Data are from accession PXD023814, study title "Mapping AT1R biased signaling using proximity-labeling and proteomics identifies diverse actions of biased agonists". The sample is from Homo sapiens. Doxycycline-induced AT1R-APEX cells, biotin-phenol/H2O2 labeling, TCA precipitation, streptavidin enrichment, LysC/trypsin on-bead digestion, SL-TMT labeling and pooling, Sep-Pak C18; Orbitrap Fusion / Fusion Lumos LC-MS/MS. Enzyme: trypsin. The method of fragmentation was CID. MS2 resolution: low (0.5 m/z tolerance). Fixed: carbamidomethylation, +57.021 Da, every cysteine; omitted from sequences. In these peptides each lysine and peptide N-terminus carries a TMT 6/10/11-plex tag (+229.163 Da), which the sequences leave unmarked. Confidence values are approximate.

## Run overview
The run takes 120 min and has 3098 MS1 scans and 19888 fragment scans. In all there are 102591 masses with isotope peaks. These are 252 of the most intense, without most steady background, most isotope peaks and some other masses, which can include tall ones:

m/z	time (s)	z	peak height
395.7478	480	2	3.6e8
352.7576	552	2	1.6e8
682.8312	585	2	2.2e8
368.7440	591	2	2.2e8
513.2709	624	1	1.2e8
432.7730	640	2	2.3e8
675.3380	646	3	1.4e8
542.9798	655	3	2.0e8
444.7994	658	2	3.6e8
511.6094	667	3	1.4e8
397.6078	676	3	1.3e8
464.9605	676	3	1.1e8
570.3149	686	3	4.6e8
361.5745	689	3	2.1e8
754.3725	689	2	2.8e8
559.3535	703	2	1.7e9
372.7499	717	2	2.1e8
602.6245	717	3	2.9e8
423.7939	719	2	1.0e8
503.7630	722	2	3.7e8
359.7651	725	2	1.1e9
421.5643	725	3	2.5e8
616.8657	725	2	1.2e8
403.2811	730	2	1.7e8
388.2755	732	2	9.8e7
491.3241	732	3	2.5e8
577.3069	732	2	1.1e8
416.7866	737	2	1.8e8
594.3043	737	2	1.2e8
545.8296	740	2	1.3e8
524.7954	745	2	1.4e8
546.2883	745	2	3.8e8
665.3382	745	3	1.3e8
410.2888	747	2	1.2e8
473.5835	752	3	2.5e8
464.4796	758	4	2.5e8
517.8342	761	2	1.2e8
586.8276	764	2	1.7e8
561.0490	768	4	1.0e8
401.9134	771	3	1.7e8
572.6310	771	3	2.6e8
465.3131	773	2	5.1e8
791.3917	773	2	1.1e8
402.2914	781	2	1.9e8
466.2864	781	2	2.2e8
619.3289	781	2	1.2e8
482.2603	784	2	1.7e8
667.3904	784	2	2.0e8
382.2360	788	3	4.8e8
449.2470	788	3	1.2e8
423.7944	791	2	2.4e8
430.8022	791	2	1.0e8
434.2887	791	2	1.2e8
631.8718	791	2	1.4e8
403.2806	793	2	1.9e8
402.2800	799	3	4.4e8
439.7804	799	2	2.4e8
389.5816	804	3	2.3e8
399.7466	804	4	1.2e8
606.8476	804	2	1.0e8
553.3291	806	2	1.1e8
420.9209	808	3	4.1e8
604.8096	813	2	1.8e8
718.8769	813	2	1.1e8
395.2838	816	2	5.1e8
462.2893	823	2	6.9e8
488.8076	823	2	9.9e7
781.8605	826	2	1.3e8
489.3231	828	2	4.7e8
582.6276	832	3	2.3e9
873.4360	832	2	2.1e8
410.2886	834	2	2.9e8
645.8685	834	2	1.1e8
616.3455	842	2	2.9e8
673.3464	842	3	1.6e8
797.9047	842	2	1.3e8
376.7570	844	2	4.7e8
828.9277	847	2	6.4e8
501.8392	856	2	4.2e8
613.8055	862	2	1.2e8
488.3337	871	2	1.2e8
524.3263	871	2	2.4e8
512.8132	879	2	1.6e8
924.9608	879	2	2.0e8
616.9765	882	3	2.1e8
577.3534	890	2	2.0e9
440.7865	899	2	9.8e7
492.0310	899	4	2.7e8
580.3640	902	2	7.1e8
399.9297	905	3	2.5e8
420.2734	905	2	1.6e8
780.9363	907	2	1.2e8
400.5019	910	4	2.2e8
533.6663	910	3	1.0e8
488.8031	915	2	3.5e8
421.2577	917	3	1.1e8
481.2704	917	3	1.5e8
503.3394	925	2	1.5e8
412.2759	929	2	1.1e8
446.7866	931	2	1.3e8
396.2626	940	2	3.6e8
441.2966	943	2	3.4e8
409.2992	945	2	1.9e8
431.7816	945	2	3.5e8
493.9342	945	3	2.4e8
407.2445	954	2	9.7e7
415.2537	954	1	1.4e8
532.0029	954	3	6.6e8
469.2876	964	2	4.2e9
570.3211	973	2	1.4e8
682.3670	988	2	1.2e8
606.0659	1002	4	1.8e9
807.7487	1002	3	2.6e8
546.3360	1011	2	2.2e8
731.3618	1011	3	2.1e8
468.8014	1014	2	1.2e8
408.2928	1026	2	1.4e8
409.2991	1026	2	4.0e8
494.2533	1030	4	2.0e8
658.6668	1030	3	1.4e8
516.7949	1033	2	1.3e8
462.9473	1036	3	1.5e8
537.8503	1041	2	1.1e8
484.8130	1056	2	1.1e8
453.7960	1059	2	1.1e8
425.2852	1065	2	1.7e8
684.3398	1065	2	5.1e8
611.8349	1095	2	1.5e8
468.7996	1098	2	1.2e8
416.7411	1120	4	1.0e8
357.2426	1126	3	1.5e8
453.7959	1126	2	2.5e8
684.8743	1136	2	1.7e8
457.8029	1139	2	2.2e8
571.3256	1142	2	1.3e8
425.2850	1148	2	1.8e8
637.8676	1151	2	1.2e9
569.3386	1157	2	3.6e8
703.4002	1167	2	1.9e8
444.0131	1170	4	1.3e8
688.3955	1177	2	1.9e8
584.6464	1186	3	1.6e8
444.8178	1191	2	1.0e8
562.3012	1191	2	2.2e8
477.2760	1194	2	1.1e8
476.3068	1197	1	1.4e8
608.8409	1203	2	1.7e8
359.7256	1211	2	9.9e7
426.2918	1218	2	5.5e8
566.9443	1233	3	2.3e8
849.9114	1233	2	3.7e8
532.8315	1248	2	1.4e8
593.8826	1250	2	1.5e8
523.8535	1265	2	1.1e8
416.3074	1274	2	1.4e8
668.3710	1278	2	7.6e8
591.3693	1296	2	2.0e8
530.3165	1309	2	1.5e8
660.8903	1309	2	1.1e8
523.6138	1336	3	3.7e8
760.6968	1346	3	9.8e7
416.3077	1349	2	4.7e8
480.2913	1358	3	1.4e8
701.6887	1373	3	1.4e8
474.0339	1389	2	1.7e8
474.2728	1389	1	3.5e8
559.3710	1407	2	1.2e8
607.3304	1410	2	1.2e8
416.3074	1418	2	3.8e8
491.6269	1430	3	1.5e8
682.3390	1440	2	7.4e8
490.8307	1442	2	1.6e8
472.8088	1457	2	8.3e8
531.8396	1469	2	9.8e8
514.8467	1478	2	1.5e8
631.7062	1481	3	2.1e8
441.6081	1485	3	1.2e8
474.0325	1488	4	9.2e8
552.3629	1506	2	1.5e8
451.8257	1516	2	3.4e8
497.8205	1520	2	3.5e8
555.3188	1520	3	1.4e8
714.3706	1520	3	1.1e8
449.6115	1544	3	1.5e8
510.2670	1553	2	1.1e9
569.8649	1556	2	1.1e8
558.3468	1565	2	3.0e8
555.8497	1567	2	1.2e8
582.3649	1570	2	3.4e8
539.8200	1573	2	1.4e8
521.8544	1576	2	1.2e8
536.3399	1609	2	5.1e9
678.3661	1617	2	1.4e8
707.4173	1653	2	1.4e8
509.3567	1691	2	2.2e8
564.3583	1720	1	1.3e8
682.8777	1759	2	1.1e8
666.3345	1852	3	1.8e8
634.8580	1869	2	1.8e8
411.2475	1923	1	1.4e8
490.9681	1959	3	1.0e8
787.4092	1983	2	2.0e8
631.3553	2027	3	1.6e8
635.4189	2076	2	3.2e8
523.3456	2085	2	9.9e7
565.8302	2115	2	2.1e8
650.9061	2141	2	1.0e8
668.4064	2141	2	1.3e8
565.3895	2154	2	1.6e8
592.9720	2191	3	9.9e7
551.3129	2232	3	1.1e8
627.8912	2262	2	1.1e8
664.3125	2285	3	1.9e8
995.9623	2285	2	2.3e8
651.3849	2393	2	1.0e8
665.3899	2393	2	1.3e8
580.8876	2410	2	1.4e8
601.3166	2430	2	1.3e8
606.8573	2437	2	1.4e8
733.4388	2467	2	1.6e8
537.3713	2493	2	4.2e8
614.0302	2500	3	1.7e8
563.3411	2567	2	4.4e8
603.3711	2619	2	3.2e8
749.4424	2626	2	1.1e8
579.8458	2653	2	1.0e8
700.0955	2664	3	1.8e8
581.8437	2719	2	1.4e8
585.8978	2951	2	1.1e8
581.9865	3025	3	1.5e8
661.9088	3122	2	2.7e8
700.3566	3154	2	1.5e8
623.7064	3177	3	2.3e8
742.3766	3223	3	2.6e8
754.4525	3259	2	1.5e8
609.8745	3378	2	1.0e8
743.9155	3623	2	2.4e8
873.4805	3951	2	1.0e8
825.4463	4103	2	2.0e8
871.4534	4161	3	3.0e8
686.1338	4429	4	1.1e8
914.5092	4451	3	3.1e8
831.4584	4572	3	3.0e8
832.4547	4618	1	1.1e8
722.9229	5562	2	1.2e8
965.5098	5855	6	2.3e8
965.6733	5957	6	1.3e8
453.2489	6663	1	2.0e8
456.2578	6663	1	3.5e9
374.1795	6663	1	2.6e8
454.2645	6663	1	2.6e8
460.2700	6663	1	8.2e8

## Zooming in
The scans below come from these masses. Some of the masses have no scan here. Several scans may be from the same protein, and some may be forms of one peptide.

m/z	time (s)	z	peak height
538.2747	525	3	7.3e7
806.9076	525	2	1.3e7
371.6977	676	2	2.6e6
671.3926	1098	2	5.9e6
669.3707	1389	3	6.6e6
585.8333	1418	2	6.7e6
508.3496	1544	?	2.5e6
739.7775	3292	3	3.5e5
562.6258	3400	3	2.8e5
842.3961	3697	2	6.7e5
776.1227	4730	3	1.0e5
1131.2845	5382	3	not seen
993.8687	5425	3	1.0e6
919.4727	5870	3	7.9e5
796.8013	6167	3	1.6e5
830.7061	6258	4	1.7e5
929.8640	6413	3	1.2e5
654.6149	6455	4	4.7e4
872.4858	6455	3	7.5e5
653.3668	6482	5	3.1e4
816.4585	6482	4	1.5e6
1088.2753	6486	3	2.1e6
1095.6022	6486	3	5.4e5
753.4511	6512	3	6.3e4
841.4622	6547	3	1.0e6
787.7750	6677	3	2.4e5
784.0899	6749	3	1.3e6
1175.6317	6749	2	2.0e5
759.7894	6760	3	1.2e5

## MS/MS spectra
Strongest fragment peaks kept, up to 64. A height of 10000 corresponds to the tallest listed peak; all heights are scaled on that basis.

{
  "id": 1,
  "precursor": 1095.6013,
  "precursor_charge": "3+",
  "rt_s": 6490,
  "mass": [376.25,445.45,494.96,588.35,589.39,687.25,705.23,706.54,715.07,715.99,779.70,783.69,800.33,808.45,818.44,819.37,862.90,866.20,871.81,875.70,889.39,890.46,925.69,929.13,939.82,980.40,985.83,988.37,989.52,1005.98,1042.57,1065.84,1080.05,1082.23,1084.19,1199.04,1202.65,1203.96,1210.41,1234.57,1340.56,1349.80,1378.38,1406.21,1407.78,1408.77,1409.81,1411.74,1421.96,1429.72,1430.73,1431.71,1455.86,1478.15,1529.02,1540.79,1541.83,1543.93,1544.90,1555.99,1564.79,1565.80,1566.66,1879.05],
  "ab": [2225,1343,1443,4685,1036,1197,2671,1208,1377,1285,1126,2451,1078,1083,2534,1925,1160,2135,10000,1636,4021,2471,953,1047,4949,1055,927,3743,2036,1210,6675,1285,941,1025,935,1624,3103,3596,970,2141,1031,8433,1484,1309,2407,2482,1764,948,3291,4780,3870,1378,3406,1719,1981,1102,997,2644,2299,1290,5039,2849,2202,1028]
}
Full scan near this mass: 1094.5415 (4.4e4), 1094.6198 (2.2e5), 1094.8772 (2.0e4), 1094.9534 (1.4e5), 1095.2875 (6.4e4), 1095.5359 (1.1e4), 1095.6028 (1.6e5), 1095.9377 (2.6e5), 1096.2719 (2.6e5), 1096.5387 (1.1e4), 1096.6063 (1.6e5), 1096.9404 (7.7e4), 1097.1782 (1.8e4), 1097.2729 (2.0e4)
Matched peaks: no ion series assigned
ID: no reliable match

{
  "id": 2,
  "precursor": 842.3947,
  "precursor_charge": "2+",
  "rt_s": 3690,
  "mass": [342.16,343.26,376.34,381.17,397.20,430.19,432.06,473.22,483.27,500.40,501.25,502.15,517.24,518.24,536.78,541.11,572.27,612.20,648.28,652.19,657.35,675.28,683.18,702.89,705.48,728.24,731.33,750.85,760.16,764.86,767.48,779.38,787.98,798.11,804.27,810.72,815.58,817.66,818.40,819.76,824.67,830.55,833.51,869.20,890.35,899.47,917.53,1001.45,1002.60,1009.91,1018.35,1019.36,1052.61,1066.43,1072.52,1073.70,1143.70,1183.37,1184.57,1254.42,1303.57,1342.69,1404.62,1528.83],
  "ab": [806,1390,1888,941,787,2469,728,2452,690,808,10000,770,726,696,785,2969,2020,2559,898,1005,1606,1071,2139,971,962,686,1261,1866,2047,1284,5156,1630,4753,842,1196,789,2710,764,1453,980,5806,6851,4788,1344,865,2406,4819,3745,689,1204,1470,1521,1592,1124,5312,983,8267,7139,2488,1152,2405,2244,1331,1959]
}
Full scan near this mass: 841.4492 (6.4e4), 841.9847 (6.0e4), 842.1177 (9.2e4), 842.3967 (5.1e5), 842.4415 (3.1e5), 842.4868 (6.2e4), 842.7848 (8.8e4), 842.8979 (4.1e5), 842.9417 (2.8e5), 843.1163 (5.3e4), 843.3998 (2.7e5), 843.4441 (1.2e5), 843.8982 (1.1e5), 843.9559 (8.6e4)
Matched peaks: [(381.17, "y3 +TNF"), (541.11, "y4 +C"), (612.20, "y5 +A"), (683.18, "y6 +A"), (869.20, "y7 +W"), (1183.37, "y10 +PGC"), (1254.42, "y11 +A"), (343.26, "b1 +L"), (430.19, "b2 +S"), (501.25, "b3 +A"), (1001.45, "b7"), (1072.52, "b8 +A"), (1143.70, "b9 +A"), (1303.57, "b10 +C"), (1404.62, "b11 +T"), (483.27, "b3-18"), (473.22, "a3"), (833.51, "precursor-18^2+"), (502.15, "b3 isotope"), (1002.60, "b7 isotope"), (1073.70, "b8 isotope"), (1184.57, "y10 isotope")]
ID: LSAPGCWAACTNF
How sure: almost certain, 99%
Alternative assignments: none

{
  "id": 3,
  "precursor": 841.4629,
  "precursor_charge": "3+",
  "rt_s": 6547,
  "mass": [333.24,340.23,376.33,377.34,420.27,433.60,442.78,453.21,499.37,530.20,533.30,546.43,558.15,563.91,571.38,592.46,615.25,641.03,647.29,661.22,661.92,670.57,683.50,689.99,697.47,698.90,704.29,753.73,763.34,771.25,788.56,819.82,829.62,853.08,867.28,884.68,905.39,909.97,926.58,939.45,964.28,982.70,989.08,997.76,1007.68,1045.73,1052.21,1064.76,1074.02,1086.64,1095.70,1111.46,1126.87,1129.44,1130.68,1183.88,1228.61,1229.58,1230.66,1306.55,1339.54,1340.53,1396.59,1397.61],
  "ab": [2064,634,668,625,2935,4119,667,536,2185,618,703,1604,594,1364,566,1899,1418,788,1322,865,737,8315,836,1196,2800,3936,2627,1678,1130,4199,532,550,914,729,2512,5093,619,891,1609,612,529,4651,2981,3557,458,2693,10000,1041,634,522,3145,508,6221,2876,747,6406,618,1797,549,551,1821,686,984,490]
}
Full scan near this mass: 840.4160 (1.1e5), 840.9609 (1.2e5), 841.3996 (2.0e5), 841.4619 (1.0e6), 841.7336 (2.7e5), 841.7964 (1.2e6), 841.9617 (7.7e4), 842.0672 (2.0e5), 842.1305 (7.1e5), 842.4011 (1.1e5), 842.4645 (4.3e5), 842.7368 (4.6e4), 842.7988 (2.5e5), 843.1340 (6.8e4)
Matched peaks: [(333.24, "y3 +GTR"), (420.27, "y4 +S"), (533.30, "y5 +I"), (647.29, "y6 +N"), (704.29, "y7 +G"), (982.70, "y9 +DY"), (1129.44, "y10 +F"), (1339.54, "y12 +PI"), (1396.59, "y13 +G"), (698.90, "y13^2+"), (763.34, "y14^2+ +E"), (571.38, "b3 +IDI"), (884.68, "b6 +VTL"), (997.76, "b7 +L"), (499.37, "b7^2+"), (1126.87, "b8 +E"), (563.91, "b8^2+"), (1183.88, "b9 +G"), (592.46, "b9^2+"), (641.03, "b10^2+ +P"), (697.47, "b11^2+ +I"), (771.25, "b12^2+ +F"), (909.97, "b14^2+ +DY"), (1052.21, "b17^2+ +GNI"), (1095.70, "b18^2+ +S"), (689.99, "y13-18^2+"), (1086.64, "b18-18^2+"), (670.57, "y12^2+ or b4"), (1340.53, "y12 isotope"), (1397.61, "y13 isotope")]
ID: IDIVTLLEGPIFDYGNISGTR
How sure: almost certain, 99%
Alternative assignments: none

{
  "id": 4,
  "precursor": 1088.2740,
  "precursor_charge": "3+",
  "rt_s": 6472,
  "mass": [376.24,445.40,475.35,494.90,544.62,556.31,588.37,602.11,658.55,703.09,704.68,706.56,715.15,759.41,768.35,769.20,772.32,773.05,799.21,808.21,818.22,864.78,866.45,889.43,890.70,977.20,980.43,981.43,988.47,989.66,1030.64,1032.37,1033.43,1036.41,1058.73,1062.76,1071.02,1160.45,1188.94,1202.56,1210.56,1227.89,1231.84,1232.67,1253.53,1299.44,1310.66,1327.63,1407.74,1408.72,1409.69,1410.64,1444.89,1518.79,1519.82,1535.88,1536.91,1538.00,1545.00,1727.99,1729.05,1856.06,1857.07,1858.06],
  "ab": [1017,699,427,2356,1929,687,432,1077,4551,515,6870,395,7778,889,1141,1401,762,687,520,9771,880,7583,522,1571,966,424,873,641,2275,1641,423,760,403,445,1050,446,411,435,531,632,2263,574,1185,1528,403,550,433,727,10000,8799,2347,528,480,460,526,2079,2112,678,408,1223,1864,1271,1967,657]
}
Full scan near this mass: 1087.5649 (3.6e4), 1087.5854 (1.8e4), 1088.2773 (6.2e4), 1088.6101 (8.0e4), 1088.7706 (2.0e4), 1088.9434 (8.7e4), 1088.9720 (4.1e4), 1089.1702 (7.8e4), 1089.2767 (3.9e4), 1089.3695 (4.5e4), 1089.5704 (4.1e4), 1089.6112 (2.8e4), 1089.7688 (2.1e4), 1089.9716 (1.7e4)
Matched peaks: [(376.24, "y1 +K"), (475.35, "y2 +V"), (588.37, "y3 +L"), (866.45, "y5 +YD"), (980.43, "y6 +N"), (1253.53, "y8 +CI"), (1310.66, "y9 +G"), (1407.74, "y10 +P"), (704.68, "y10^2+"), (1535.88, "y11 +Q"), (768.35, "y11^2+"), (889.43, "b7"), (988.47, "b8 +V"), (494.90, "b8^2+"), (1202.56, "b10 +VD"), (602.11, "b10^2+"), (658.55, "b11^2+ +L"), (715.15, "b12^2+ +I"), (808.21, "b14^2+ +DA"), (1727.99, "b15 +I"), (864.78, "b15^2+"), (1856.06, "b16 +Q"), (977.20, "b17^2+ +P"), (1518.79, "y11-17"), (981.43, "y6 isotope"), (989.66, "b8 isotope"), (1408.72, "y10 isotope"), (1519.82, "y11-17 isotope"), (1536.91, "y11 isotope")]
ID: TISSSLAVVDLIDAIQPGCINYDLVK
How sure: almost certain, 99%
Alternative assignments: none

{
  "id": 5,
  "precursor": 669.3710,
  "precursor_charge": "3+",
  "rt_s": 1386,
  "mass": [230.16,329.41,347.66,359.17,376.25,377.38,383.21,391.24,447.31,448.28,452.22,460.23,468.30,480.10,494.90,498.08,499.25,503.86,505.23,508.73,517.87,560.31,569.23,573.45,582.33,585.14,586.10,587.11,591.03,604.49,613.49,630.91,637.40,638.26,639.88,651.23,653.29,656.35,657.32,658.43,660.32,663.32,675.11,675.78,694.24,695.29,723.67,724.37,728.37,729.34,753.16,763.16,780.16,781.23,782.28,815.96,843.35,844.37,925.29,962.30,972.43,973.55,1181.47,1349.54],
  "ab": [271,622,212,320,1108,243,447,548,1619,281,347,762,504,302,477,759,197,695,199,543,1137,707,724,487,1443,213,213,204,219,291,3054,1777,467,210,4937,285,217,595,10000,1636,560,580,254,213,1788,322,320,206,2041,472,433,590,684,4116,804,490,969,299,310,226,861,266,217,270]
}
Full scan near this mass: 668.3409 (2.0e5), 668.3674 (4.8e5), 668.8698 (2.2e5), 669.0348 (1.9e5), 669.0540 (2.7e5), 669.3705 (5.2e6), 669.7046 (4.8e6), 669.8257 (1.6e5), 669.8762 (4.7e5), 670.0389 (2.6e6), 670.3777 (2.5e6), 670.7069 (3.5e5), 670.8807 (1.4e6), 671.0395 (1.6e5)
Matched peaks: [(376.25, "y1 +K"), (447.31, "y2 +A"), (560.31, "y3 +I"), (657.32, "y4 +P"), (728.37, "y5 +A"), (843.35, "y6 +D"), (972.43, "y7 +E"), (613.49, "y10^2+ +PGV"), (460.23, "b2 +ET"), (694.24, "b4 +PH"), (347.66, "b4^2+"), (781.23, "b5 +S"), (391.24, "b5^2+"), (468.30, "b7^2+ +PG"), (517.87, "b8^2+ +V"), (582.33, "b9^2+ +E"), (639.88, "b10^2+ +D"), (1349.54, "b11 +A"), (723.67, "b12^2+ +P"), (630.91, "b10-18^2+"), (377.38, "y1 isotope"), (448.28, "y2 isotope"), (658.43, "y4 isotope"), (695.29, "b4 isotope"), (729.34, "y5 isotope"), (782.28, "b5 isotope"), (844.37, "y6 isotope"), (973.55, "y7 isotope")]
ID: ETPHSPGVEDAPIAK
How sure: almost certain, 99%
Alternative assignments: none

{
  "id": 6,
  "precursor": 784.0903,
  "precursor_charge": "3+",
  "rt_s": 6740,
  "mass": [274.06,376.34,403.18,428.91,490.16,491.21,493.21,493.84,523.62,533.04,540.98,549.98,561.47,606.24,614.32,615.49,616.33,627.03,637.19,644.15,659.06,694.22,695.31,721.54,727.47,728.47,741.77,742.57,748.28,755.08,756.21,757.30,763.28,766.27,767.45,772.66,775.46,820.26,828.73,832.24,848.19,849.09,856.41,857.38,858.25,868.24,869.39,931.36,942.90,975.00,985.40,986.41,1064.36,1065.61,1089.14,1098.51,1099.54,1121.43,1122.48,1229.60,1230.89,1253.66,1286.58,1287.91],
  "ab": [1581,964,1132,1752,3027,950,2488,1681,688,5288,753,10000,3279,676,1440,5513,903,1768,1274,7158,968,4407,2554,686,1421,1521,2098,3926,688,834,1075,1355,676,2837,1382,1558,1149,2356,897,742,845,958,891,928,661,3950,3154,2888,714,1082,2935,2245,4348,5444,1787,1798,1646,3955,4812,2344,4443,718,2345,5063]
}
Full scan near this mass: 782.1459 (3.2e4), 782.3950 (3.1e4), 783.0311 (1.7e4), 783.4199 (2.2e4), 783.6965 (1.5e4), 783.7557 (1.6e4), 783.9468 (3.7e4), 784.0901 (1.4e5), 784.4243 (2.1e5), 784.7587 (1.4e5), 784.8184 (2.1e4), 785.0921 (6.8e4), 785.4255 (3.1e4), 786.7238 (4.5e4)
Matched peaks: [(274.06, "y2 +VR"), (403.18, "y3 +E"), (490.16, "y4 +S"), (637.19, "y5 +F"), (694.22, "y6 +G"), (868.24, "y8 +SS"), (1064.36, "y10 +PV"), (533.04, "y10^2+"), (1121.43, "y11 +G"), (561.47, "y11^2+"), (627.03, "y12^2+ +M"), (748.28, "y14^2+ +EL"), (614.32, "b4"), (727.47, "b5 +L"), (856.41, "b6 +E"), (985.40, "b7 +E"), (1098.51, "b8 +L"), (1229.60, "b9 +M"), (1286.58, "b10 +G"), (644.15, "b10^2+"), (741.77, "b12^2+ +PV"), (828.73, "b14^2+ +SS"), (857.38, "b15^2+ +G"), (931.36, "b16^2+ +F"), (763.28, "y7-18"), (523.62, "y10-18^2+"), (491.21, "y4 isotope"), (695.31, "y6 isotope"), (986.41, "b7 isotope")]
ID: LASILEELMGPVSSGFSEVR
How sure: almost certain, 99%
Alternative assignments: none

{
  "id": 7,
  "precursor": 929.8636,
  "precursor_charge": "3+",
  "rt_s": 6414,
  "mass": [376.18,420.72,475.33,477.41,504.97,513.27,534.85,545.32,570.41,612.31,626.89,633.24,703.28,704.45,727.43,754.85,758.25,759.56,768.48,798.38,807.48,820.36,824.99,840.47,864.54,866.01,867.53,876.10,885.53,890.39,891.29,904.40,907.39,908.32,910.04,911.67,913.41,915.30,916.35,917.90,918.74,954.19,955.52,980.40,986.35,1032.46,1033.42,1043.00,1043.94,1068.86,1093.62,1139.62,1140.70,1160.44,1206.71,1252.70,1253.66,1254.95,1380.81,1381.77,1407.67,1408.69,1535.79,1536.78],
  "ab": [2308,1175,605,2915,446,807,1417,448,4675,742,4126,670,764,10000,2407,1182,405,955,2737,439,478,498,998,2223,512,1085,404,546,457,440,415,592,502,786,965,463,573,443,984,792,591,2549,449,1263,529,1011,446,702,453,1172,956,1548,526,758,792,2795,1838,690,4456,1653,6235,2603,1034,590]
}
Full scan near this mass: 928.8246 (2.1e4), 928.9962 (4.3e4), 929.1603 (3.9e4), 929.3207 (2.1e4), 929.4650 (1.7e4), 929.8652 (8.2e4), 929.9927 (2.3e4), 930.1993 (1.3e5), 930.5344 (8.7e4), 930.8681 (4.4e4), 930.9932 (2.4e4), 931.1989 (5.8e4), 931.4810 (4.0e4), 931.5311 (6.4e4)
Compared with scan 4, the neutral mass is about 475.23 Da lighter. Recurring here: that scan's y1, y2, y6, y8, y10, y10^2+, y11 and y11^2+. Moved by the same mass, divided by the ion's charge: scan 4's b8 to 513.27 (b3 here), b10 to 727.43 (b5 here), b11^2+ to 420.72 (b6^2+ here), b12^2+ to 477.41 (b7^2+ here), b15 to 1252.70 (b10 here).
Matched peaks: [(376.18, "y1 +K"), (475.33, "y2 +V"), (703.28, "y4 +DL"), (980.40, "y6 +NY"), (1093.62, "y7 +I"), (1253.66, "y8 +C"), (1407.67, "y10 +PG"), (704.45, "y10^2+"), (1535.79, "y11 +Q"), (768.48, "y11^2+"), (824.99, "y12^2+ +I"), (917.90, "y14^2+ +DA"), (513.27, "b3 +LAV"), (612.31, "b4 +V"), (727.43, "b5 +D"), (840.47, "b6 +L"), (420.72, "b6^2+"), (477.41, "b7^2+ +I"), (534.85, "b8^2+ +D"), (1139.62, "b9 +A"), (1252.70, "b10 +I"), (626.89, "b10^2+"), (1380.81, "b11 +Q"), (904.40, "b15^2+"), (1043.00, "b17^2+ +NY"), (1206.71, "b20^2+ +DLV"), (570.41, "y3-18 or b9^2+"), (1140.70, "b9 isotope"), (1381.77, "b11 isotope"), (1408.69, "y10 isotope"), (1536.78, "y11 isotope")]
ID: LAVVDLIDAIQPGCINYDLVK
How sure: almost certain, 99%
Alternative assignments: none

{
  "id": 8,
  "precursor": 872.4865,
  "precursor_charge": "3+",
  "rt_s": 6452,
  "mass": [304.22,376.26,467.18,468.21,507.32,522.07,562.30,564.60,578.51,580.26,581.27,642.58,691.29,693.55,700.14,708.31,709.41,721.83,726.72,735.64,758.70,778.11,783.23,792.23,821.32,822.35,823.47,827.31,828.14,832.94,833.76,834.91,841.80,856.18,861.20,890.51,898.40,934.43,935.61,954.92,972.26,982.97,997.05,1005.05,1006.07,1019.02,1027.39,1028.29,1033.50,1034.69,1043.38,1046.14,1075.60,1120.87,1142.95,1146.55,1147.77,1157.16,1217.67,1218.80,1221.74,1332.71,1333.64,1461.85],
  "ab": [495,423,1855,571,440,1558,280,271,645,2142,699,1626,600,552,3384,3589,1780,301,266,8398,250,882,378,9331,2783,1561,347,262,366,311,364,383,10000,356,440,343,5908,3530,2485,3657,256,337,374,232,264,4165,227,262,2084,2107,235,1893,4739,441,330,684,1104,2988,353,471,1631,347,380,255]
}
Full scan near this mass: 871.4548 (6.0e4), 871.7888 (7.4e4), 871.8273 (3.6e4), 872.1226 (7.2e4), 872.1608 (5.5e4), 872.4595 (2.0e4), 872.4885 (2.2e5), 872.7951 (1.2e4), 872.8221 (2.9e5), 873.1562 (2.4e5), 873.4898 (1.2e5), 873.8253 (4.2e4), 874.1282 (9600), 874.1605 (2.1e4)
Matched peaks: [(304.22, "y2 +ER"), (467.18, "y3 +Y"), (708.31, "y5 +QL"), (821.32, "y6 +L"), (934.43, "y7 +I"), (1033.50, "y8 +V"), (1146.55, "y9 +L"), (1217.67, "y10 +A"), (1332.71, "y11 +D"), (522.07, "b7^2+"), (642.58, "b9^2+ +LQ"), (700.14, "b10^2+ +D"), (735.64, "b11^2+ +A"), (792.23, "b12^2+ +L"), (841.80, "b13^2+ +V"), (898.40, "b14^2+ +I"), (954.92, "b15^2+ +L"), (1075.60, "b17^2+ +QL"), (721.83, "y12-18^2+"), (1147.77, "b18-18^2+"), (580.26, "y4 or b3"), (1019.02, "y17^2+ or b16^2+"), (468.21, "y3 isotope"), (709.41, "y5 isotope"), (822.35, "y6 isotope"), (935.61, "y7 isotope")]
ID: VNHLYADLQDALVILQLYER
How sure: almost certain, 99%
Alternative assignments: none

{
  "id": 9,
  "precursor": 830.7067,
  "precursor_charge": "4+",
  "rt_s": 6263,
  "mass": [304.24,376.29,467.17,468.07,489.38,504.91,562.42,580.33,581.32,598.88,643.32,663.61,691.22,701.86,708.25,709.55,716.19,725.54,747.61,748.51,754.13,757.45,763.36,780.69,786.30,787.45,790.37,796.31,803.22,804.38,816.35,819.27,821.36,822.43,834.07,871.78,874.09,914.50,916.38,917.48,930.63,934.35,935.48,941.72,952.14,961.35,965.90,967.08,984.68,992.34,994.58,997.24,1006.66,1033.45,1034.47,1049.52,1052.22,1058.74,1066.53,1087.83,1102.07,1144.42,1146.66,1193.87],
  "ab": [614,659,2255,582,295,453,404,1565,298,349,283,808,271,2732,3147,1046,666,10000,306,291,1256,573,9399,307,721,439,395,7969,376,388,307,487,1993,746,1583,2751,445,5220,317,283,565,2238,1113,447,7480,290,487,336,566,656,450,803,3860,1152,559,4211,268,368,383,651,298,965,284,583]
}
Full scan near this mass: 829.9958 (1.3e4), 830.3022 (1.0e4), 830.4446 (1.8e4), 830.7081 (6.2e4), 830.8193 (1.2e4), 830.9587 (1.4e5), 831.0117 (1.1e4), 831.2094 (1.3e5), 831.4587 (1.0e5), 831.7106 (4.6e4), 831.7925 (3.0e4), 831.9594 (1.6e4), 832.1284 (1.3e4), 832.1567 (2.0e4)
Relative to scan 8, the neutral mass is about 704.36 Da heavier. Recurring here: scan 8's y3, y5, y6 and y9. Moved by the same mass, divided by the ion's charge: that scan's b9^2+ to 994.58 (b16^2+ here).
Matched peaks: [(467.17, "y3 +YER"), (580.33, "y4 +L"), (708.25, "y5 +Q"), (821.36, "y6 +L"), (1146.66, "y9 +LVI"), (816.35, "b13^2+"), (930.63, "b15^2+ +DL"), (994.58, "b16^2+ +Q"), (663.61, "b16^3+"), (701.86, "b17^3+ +D"), (725.54, "b18^3+ +A"), (834.07, "b21^3+ +LVI"), (914.50, "b23^3+ +LQ"), (952.14, "b24^3+ +L"), (1049.52, "b26^3+ +YE"), (691.22, "y5-17"), (763.36, "y19^3+ or b19^3+"), (796.31, "y20^3+ or b20^3+"), (934.35, "y7 or b7"), (1033.45, "y8 or b8"), (1144.42, "y19^2+ or b19^2+"), (468.07, "y3 isotope"), (581.32, "y4 isotope"), (822.43, "y6 isotope")]
ID: SLGVNPHVNHLYADLQDALVILQLYER
How sure: almost certain, 99%
Alternative assignments: none

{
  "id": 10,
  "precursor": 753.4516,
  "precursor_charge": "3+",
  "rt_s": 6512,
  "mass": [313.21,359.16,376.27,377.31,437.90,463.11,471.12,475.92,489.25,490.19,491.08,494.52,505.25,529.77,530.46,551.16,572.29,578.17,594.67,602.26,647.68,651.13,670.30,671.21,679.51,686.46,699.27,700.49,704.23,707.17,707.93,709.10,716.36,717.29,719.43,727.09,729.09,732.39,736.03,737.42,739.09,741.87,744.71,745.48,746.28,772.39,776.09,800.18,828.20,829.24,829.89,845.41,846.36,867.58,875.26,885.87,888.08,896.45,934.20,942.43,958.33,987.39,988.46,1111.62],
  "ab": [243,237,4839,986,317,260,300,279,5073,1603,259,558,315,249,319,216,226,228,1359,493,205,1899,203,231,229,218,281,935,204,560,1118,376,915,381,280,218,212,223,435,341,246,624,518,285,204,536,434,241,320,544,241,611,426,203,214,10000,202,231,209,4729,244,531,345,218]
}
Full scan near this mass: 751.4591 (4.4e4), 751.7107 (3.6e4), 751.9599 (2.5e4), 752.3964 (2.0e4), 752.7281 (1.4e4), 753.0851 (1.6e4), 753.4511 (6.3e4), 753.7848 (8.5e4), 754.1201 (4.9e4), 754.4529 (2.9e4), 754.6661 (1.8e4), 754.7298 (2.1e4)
Matched peaks: [(376.27, "y1 +K"), (489.25, "y2 +I"), (602.26, "y3 +I"), (716.36, "y4 +N"), (845.41, "y5 +E"), (732.39, "b5"), (987.39, "b8 +AAI"), (594.67, "b10^2+ +AE"), (651.13, "b11^2+ +L"), (885.87, "b15^2+"), (942.43, "b16^2+ +I"), (377.31, "y1 isotope"), (490.19, "y2 isotope"), (717.29, "y4 isotope"), (988.46, "b8 isotope")]
ID: VSTSQAAIAELLENIIK
How sure: almost certain, 99%
Alternative assignments: none

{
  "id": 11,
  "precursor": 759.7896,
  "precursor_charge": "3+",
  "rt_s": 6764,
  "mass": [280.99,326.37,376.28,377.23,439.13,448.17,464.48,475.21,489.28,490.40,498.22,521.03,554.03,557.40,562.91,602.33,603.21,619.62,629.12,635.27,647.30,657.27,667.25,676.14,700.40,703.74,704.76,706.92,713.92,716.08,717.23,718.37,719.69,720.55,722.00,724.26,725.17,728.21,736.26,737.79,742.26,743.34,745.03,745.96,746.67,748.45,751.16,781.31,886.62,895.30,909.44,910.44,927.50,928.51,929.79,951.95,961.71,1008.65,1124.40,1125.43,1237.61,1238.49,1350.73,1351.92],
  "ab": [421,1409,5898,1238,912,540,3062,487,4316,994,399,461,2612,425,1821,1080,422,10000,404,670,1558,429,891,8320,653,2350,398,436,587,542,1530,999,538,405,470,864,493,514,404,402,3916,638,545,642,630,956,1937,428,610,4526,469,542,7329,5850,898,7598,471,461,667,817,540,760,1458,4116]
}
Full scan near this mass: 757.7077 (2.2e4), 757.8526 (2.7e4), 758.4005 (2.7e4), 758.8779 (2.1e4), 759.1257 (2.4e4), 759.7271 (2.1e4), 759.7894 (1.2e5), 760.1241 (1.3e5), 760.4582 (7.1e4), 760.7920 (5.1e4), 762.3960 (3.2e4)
Matched peaks: [(376.28, "y1 +K"), (489.28, "y2 +I"), (602.33, "y3 +L"), (717.23, "y4 +D"), (927.50, "y6 +PI"), (464.48, "y6^2+"), (448.17, "b2 +AF"), (1124.40, "b8"), (562.91, "b8^2+"), (1237.61, "b9 +L"), (619.62, "b9^2+"), (1350.73, "b10 +L"), (676.14, "b10^2+"), (724.26, "b11^2+ +P"), (895.30, "b14^2+ +IDL"), (951.95, "b15^2+ +I"), (700.40, "y4-17"), (909.44, "y6-18"), (910.44, "y6-17"), (667.25, "b10-18^2+ or b10-17^2+"), (377.23, "y1 isotope"), (490.40, "y2 isotope"), (603.21, "y3 isotope")]
ID: AFLEGFTELLPIDLIK
How sure: almost certain, 99%
Alternative assignments: none

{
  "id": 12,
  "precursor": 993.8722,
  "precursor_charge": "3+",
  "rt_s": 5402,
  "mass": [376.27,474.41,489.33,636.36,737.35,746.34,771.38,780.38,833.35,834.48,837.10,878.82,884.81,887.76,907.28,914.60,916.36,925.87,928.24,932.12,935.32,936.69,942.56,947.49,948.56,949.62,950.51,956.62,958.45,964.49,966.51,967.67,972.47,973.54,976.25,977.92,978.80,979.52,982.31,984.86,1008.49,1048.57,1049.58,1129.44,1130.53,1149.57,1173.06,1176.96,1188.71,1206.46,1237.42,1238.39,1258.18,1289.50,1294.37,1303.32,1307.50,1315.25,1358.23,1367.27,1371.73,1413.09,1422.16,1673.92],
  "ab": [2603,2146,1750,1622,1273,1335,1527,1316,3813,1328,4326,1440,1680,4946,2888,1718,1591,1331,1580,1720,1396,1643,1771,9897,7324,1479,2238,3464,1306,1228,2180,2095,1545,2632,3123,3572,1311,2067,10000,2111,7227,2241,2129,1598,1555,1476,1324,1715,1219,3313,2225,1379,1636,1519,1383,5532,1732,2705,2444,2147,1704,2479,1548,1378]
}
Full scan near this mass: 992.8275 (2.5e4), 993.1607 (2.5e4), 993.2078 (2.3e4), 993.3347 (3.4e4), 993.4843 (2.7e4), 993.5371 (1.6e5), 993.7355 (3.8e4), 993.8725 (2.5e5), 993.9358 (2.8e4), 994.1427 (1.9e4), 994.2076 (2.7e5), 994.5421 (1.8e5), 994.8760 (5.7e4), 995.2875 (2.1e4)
Matched peaks: [(376.27, "y1 +K"), (489.33, "y2 +I"), (636.36, "y3 +F"), (737.35, "y4 +T"), (947.49, "y6 +PL"), (474.41, "y6^2+"), (1048.57, "y7 +T"), (1149.57, "y8 +T"), (1206.46, "y9 +G"), (1307.50, "y10 +T"), (925.87, "y14^2+"), (746.34, "b6"), (1129.44, "b10"), (780.38, "b13^2+ +WED"), (837.10, "b14^2+ +I"), (887.76, "b15^2+ +T"), (916.36, "b16^2+ +G"), (966.51, "b17^2+ +T"), (1188.71, "y9-18"), (771.38, "b13-18^2+"), (833.35, "b7 or y13^2+"), (948.56, "y6 isotope")]
ID: SITGGTSPAQWEDITGTTPLTFIK
How sure: almost certain, 99%
Alternative assignments: none

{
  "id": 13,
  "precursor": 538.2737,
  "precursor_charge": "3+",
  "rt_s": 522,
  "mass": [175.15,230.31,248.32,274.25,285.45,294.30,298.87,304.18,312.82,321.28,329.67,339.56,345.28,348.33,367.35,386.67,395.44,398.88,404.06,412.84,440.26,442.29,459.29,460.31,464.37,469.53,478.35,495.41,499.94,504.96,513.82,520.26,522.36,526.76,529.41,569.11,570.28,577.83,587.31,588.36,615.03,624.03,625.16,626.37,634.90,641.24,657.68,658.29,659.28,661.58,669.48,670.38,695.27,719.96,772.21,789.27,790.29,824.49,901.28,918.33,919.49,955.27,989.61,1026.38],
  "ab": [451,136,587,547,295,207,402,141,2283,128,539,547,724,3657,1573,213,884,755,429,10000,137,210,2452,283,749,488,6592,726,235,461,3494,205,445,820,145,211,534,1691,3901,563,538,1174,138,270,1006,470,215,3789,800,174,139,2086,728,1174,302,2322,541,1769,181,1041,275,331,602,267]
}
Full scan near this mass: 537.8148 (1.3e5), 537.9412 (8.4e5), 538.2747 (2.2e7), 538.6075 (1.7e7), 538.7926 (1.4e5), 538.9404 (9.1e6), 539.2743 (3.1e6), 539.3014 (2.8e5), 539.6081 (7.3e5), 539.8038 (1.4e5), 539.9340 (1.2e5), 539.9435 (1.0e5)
Matched peaks: [(175.15, "y1 +R"), (274.25, "y2 +V"), (345.28, "y3 +A"), (459.29, "y4 +N"), (587.31, "y5 +Q"), (294.30, "y5^2+"), (658.29, "y6 +A"), (329.67, "y6^2+"), (789.27, "y7 +M"), (395.44, "y7^2+"), (918.33, "y8 +E"), (989.61, "y9 +A"), (624.03, "y11^2+ +QE"), (367.35, "b1 +H"), (248.32, "b2^2+ +Q"), (312.82, "b3^2+ +E"), (695.27, "b4 +A"), (348.33, "b4^2+"), (824.49, "b5 +E"), (412.84, "b5^2+"), (478.35, "b6^2+ +M"), (1026.38, "b7 +A"), (513.82, "b7^2+"), (577.83, "b8^2+ +Q"), (634.90, "b9^2+ +N"), (670.38, "b10^2+ +A"), (719.96, "b11^2+ +V"), (442.29, "y4-17"), (570.28, "y5-17"), (460.31, "y4 isotope"), (588.36, "y5 isotope"), (659.28, "y6 isotope"), (790.29, "y7 isotope"), (919.49, "y8 isotope")]
ID: HQEAEMAQNAVR
How sure: almost certain, 99%
Alternative assignments: none

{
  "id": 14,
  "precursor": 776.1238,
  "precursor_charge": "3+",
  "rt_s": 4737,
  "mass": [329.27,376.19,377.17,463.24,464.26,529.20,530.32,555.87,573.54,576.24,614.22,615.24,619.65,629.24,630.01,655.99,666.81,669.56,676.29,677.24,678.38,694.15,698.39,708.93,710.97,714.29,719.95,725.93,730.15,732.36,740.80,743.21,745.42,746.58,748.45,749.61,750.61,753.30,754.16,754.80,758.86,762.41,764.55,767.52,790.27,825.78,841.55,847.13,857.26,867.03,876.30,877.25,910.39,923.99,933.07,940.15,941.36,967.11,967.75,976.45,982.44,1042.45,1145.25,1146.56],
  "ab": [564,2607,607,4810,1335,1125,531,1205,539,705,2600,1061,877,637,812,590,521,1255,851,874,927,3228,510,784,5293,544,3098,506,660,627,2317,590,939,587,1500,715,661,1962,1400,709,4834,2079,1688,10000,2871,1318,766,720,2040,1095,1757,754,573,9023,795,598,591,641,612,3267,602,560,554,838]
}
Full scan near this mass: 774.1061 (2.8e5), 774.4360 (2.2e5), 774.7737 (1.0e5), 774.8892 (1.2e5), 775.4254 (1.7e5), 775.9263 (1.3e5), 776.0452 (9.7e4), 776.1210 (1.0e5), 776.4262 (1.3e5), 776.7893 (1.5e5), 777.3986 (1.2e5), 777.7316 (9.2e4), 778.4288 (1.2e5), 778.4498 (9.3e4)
Matched peaks: [(376.19, "y1 +K"), (463.24, "y2 +S"), (576.24, "y3 +L"), (677.24, "y4 +T"), (748.45, "y5 +A"), (1146.56, "y10"), (529.20, "b2 +WI"), (619.65, "b9^2+"), (676.29, "b11^2+ +GG"), (740.80, "b12^2+ +Q"), (790.27, "b13^2+ +V"), (825.78, "b14^2+ +A"), (876.30, "b15^2+ +T"), (976.45, "b17^2+ +LS"), (867.03, "b15-18^2+"), (967.11, "b17-18^2+"), (377.17, "y1 isotope"), (464.26, "y2 isotope"), (530.32, "b2 isotope"), (749.61, "y5 isotope")]
ID: WIPEAQILGGGQVATLSK
How sure: highly likely, 90%
Alternative assignments: none

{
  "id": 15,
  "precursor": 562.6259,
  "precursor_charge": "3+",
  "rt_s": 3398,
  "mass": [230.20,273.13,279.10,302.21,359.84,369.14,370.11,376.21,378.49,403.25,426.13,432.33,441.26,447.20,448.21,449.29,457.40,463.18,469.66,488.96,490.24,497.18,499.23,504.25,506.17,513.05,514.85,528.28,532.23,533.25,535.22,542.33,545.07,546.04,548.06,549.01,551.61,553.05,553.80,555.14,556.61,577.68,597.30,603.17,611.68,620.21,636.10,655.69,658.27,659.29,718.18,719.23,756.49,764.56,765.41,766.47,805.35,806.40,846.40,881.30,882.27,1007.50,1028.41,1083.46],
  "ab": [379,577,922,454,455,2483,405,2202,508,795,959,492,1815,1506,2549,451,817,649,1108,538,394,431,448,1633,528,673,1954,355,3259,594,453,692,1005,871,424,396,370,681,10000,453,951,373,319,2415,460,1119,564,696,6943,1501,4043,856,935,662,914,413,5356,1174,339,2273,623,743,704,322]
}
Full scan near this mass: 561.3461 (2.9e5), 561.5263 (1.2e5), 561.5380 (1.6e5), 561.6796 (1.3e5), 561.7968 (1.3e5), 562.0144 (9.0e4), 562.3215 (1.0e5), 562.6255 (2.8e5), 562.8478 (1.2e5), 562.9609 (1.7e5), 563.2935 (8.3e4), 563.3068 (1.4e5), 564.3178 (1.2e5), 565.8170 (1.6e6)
Matched peaks: [(369.14, "y3 +GHR"), (532.23, "y4 +Y"), (603.17, "y5 +A"), (718.18, "y6 +D"), (881.30, "y7 +Y"), (441.26, "y7^2+"), (1028.41, "y8 +F"), (514.85, "y8^2+"), (620.21, "y10^2+ +PL"), (448.21, "b2 +AF"), (545.07, "b3 +P"), (658.27, "b4 +L"), (805.35, "b5 +F"), (1083.46, "b7 +YD"), (542.33, "b7^2+"), (577.68, "b8^2+ +A"), (756.49, "b11^2+ +YGH"), (273.13, "a1"), (556.61, "precursor-18^3+"), (370.11, "y3 isotope"), (449.29, "b2 isotope"), (719.23, "y6 isotope"), (806.40, "b5 isotope"), (882.27, "y7 isotope")]
ID: AFPLFYDAYGHR
How sure: almost certain, 99%
Alternative assignments: none

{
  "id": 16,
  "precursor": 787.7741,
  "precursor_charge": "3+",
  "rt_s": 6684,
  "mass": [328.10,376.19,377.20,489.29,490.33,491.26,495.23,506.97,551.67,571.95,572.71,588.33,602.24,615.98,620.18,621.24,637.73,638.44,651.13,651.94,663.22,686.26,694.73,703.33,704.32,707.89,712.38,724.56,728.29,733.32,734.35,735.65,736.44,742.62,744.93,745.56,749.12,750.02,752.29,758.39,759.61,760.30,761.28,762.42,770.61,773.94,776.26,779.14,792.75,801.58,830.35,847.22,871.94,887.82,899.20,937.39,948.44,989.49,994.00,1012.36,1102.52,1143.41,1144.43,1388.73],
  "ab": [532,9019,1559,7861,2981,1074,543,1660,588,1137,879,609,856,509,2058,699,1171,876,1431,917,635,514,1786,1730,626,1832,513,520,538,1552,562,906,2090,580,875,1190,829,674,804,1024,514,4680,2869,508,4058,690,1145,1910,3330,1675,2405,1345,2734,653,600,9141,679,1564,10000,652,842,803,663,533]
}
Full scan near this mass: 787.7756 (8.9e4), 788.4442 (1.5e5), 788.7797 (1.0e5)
Matched peaks: [(376.19, "y1 +K"), (489.29, "y2 +I"), (588.33, "y3 +V"), (703.33, "y4 +D"), (760.30, "y5 +G"), (602.24, "b4"), (1012.36, "b8"), (1143.41, "b9 +M"), (637.73, "b10^2+ +M"), (694.73, "b11^2+ +L"), (744.93, "b12^2+ +T"), (801.58, "b13^2+ +I"), (830.35, "b14^2+ +G"), (937.39, "b16^2+ +DV"), (994.00, "b17^2+ +I"), (752.29, "b6-18"), (871.94, "y14-17^2+ or y14-18^2+"), (377.20, "y1 isotope"), (490.33, "y2 isotope"), (704.32, "y4 isotope"), (761.28, "y5 isotope"), (1144.43, "b9 isotope")]
ID: GDLSPAELMMLTIGDVIK
How sure: almost certain, 99%
Alternative assignments: none

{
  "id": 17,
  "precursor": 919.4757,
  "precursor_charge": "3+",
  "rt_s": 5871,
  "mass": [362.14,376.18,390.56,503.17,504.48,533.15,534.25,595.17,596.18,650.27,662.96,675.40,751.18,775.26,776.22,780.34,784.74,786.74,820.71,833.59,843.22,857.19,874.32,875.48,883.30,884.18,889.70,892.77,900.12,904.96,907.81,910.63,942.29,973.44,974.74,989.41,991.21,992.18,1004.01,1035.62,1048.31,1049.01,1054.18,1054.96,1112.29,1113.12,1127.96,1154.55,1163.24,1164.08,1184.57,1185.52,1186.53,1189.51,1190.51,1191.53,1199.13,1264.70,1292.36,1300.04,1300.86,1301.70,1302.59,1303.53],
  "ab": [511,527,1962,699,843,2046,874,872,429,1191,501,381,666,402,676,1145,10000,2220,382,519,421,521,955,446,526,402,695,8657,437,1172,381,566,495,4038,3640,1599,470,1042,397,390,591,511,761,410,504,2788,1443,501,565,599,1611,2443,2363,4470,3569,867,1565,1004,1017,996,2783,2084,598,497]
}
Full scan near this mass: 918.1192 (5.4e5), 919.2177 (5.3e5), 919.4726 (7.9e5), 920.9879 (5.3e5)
Matched peaks: no ion series assigned
ID: no reliable match

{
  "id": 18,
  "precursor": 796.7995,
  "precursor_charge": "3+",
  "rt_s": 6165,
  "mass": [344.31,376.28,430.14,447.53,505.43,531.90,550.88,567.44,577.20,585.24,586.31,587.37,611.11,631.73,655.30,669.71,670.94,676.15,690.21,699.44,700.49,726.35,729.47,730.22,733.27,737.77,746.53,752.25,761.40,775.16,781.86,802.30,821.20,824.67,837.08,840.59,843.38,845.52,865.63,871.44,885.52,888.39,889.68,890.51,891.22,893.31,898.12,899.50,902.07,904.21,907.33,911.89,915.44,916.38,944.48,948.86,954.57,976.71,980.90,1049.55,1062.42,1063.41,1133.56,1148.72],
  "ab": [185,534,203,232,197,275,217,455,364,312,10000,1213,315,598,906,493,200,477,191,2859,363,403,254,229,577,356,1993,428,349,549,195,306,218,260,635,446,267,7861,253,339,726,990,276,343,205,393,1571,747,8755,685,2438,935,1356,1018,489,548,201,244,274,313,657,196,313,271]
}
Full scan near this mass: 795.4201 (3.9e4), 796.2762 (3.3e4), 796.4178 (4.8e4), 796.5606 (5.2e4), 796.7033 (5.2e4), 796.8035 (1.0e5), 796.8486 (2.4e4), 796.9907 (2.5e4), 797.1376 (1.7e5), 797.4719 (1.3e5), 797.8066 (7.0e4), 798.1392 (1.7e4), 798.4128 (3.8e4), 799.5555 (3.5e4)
Matched peaks: [(376.28, "y1 +K"), (586.31, "y3 +PL"), (699.44, "y4 +I"), (655.30, "b4"), (802.30, "b5 +F"), (915.44, "b6 +I"), (1133.56, "b8 +FA"), (631.73, "b9^2+ +E"), (746.53, "b11^2+ +ND"), (845.52, "b13^2+ +VV"), (902.07, "b14^2+ +I"), (587.37, "y3 isotope"), (700.49, "y4 isotope"), (916.38, "b6 isotope")]
ID: NPTLFIFAENDVVIPLK
How sure: almost certain, 99%
Alternative assignments: none

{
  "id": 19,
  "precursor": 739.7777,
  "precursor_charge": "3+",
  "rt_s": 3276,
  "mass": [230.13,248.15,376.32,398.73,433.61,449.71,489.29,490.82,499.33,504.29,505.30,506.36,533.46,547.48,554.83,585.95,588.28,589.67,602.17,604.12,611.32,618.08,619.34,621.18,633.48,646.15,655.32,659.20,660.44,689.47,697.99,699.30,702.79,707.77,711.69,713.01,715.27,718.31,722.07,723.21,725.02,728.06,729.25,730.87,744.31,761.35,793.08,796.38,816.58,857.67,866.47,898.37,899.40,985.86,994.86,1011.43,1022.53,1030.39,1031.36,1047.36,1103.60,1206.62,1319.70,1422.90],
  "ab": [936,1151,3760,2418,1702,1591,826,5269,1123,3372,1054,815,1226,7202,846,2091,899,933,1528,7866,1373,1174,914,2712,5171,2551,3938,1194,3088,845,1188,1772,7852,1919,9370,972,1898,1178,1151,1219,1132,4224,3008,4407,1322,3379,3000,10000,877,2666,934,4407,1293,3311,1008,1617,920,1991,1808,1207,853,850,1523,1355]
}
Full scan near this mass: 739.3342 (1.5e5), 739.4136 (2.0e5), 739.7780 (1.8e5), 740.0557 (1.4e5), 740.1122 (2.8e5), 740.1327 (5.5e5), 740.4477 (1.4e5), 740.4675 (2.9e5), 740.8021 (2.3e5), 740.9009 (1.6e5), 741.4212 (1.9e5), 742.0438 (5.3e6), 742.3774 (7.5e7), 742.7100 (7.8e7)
Matched peaks: [(376.32, "y1 +K"), (504.29, "y3 +GA"), (633.48, "y4 +E"), (761.35, "y5 +Q"), (898.37, "y6 +H"), (449.71, "y6^2+"), (1011.43, "y7 +L"), (619.34, "y9^2+ +LL"), (602.17, "y14^3+"), (866.47, "b6"), (490.82, "b7^2+ +N"), (547.48, "b8^2+ +L"), (1206.62, "b9 +L"), (604.12, "b9^2+"), (1319.70, "b10 +L"), (660.44, "b10^2+"), (793.08, "b12^2+ +HQ"), (857.67, "b13^2+ +E"), (744.31, "y5-17"), (505.30, "y3 isotope"), (899.40, "y6 isotope")]
ID: AITTLHNLLLHQEGAK
How sure: almost certain, 99%
Alternative assignments: none

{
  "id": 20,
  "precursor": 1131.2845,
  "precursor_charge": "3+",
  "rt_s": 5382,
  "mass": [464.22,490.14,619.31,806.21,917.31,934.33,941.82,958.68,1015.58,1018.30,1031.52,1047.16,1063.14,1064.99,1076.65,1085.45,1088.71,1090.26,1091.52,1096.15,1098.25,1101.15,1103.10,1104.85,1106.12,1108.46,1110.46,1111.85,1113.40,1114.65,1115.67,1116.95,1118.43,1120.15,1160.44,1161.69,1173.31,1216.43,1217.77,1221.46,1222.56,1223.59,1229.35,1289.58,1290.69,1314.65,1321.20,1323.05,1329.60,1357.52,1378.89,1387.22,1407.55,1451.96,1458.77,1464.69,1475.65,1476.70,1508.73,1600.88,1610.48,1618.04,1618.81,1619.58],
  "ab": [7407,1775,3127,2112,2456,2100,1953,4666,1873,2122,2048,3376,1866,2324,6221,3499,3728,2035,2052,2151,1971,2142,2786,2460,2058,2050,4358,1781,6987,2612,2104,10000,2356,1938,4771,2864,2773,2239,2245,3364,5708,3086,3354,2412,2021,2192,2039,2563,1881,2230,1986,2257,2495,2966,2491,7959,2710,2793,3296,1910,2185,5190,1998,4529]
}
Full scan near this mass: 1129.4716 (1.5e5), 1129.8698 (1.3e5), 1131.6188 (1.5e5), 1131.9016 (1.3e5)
Matched peaks: [(464.22, "y4"), (806.21, "y7 +QVD"), (934.33, "y8 +Q"), (1160.44, "y10 +LL"), (1289.58, "y11 +E"), (1475.65, "y12 +W"), (1031.52, "y15^2+ +QTK"), (1323.05, "y20^2+"), (1387.22, "y21^2+ +Q"), (1451.96, "y22^2+ +E"), (1508.73, "y23^2+ +L"), (490.14, "b2 +FL"), (619.31, "b3 +E"), (1118.43, "b7"), (1458.77, "b10 +VLQ"), (1116.95, "b14^2+"), (1173.31, "b15^2+ +L"), (1229.35, "b16^2+ +L"), (1357.52, "b18^2+ +QQ"), (1407.55, "b19^2+ +V"), (1464.69, "b20^2+ +D"), (917.31, "y8-17 or y13^2+"), (958.68, "b12^2+ or y14-18^2+"), (1290.69, "y11 isotope"), (1476.70, "y12 isotope")]
ID: FLEQQN[+0.9840]QVLQTKWELLQQVDTSTR
How sure: about even, 40%
Alternative assignments: FLEQQNQ[+0.9840]VLQTKWELLQQVDTSTR (less likely, 15%); FLEQQNQVLQ[+0.9840]TKWELLQQVDTSTR (less likely, 15%); FLEQQ[+0.9840]NQVLQTKWELLQQVDTSTR (less likely, 10%)
The site of the modification is ambiguous.

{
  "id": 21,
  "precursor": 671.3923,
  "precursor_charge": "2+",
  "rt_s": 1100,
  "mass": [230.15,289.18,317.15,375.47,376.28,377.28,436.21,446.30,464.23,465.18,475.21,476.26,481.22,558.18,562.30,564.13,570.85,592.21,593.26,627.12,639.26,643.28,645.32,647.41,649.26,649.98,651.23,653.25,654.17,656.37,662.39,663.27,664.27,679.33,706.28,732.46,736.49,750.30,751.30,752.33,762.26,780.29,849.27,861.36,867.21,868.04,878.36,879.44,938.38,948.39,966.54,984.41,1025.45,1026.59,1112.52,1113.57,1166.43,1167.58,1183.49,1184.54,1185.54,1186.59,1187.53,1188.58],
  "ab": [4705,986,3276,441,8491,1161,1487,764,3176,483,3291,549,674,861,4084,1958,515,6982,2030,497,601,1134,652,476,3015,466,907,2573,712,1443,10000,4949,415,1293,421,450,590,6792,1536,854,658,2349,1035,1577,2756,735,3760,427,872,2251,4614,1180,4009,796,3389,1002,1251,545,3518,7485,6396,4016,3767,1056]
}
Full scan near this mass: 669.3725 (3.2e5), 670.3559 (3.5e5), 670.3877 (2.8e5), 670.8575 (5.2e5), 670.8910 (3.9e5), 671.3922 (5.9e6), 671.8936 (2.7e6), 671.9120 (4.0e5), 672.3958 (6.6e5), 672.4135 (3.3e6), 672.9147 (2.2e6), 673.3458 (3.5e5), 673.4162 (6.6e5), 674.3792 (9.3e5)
Matched peaks: [(376.28, "y1 +K"), (475.21, "y2 +V"), (562.30, "y3 +S"), (663.27, "y4 +T"), (750.30, "y5 +S"), (878.36, "y6 +Q"), (1025.45, "y7 +F"), (317.15, "b1 +S"), (464.23, "b2 +F"), (592.21, "b3 +Q"), (679.33, "b4 +S"), (780.29, "b5 +T"), (867.21, "b6 +S"), (966.54, "b7 +V"), (645.32, "y4-18"), (732.46, "y5-18"), (861.36, "y6-17"), (762.26, "b5-18"), (849.27, "b6-18"), (948.39, "b7-18"), (289.18, "a1"), (436.21, "a2"), (564.13, "a3"), (651.23, "a4"), (938.38, "a7"), (662.39, "precursor-18^2+"), (377.28, "y1 isotope"), (465.18, "b2 isotope"), (476.26, "y2 isotope"), (593.26, "b3 isotope"), (664.27, "y4 isotope"), (751.30, "y5 isotope"), (868.04, "b6 isotope"), (879.44, "y6 isotope"), (1026.59, "y7 isotope")]
ID: SFQSTSVK
How sure: almost certain, 99%
Alternative assignments: none

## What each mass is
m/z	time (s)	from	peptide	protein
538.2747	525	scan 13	HQEAEMAQNAVR	CTNNB1
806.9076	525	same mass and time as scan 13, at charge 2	HQEAEMAQNAVR	CTNNB1
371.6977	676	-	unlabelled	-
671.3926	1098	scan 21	SFQSTSVK	LIMA1
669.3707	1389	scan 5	ETPHSPGVEDAPIAK	LIMA1
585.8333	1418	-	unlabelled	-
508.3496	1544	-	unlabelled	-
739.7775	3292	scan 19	AITTLHNLLLHQEGAK	CTNNB1
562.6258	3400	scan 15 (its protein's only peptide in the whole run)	AFPLFYDAYGHR	PRRT4 (rests on one peptide)
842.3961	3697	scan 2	LSAPGCWAACTNF	PLP2
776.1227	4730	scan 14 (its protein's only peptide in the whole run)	WIPEAQILGGGQVATLSK	MTMR12 (rests on one peptide)
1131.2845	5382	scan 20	FLEQQN[+0.9840]QVLQTKWELLQQVDTSTR (site uncertain)	KRT1 (or a close relative), a contaminant
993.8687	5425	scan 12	SITGGTSPAQWEDITGTTPLTFIK	ANK3
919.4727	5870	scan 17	unlabelled	-
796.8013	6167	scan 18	NPTLFIFAENDVVIPLK	CMBL
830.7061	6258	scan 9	SLGVNPHVNHLYADLQDALVILQLYER	PLS3
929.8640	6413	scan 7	LAVVDLIDAIQPGCINYDLVK	PLS3
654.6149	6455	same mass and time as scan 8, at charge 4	VNHLYADLQDALVILQLYER	PLS3
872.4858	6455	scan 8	VNHLYADLQDALVILQLYER	PLS3
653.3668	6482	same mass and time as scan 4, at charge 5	TISSSLAVVDLIDAIQPGCINYDLVK	PLS3
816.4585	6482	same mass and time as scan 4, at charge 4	TISSSLAVVDLIDAIQPGCINYDLVK	PLS3
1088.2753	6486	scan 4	TISSSLAVVDLIDAIQPGCINYDLVK	PLS3
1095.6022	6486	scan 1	unlabelled	-
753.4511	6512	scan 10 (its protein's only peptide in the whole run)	VSTSQAAIAELLENIIK	DEPDC1 (rests on one peptide)
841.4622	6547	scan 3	IDIVTLLEGPIFDYGNISGTR	ANK3
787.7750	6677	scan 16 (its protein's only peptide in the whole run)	GDLSPAELMMLTIGDVIK	ELP3 (rests on one peptide)
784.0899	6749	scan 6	LASILEELMGPVSSGFSEVR	NIBAN1
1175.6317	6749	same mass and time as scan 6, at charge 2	LASILEELMGPVSSGFSEVR	NIBAN1
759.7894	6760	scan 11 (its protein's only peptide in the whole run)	AFLEGFTELLPIDLIK	NEDD4L (rests on one peptide)

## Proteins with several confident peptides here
- Scans 3 and 12: 2 peptides of Ankyrin-3 (ANK3, Q12955). These scans cover residues 1247-1270 and 4164-4184 of its 4377 residues.
- Scans 4, 7, 8 and 9: 4 peptides of Plastin-3 (PLS3, P13797). These scans cover residues 409-435 and 548-573 of its 630 residues.
- Scans 5 and 21: 2 peptides of LIM domain and actin-binding protein 1 (LIMA1, Q9UHB6). These scans cover residues 486-500 and 596-603 of its 759 residues.
- Scans 13 and 19: 2 peptides of Catenin beta-1 (CTNNB1, P35222). These scans cover residues 255-270 and 475-486 of its 781 residues.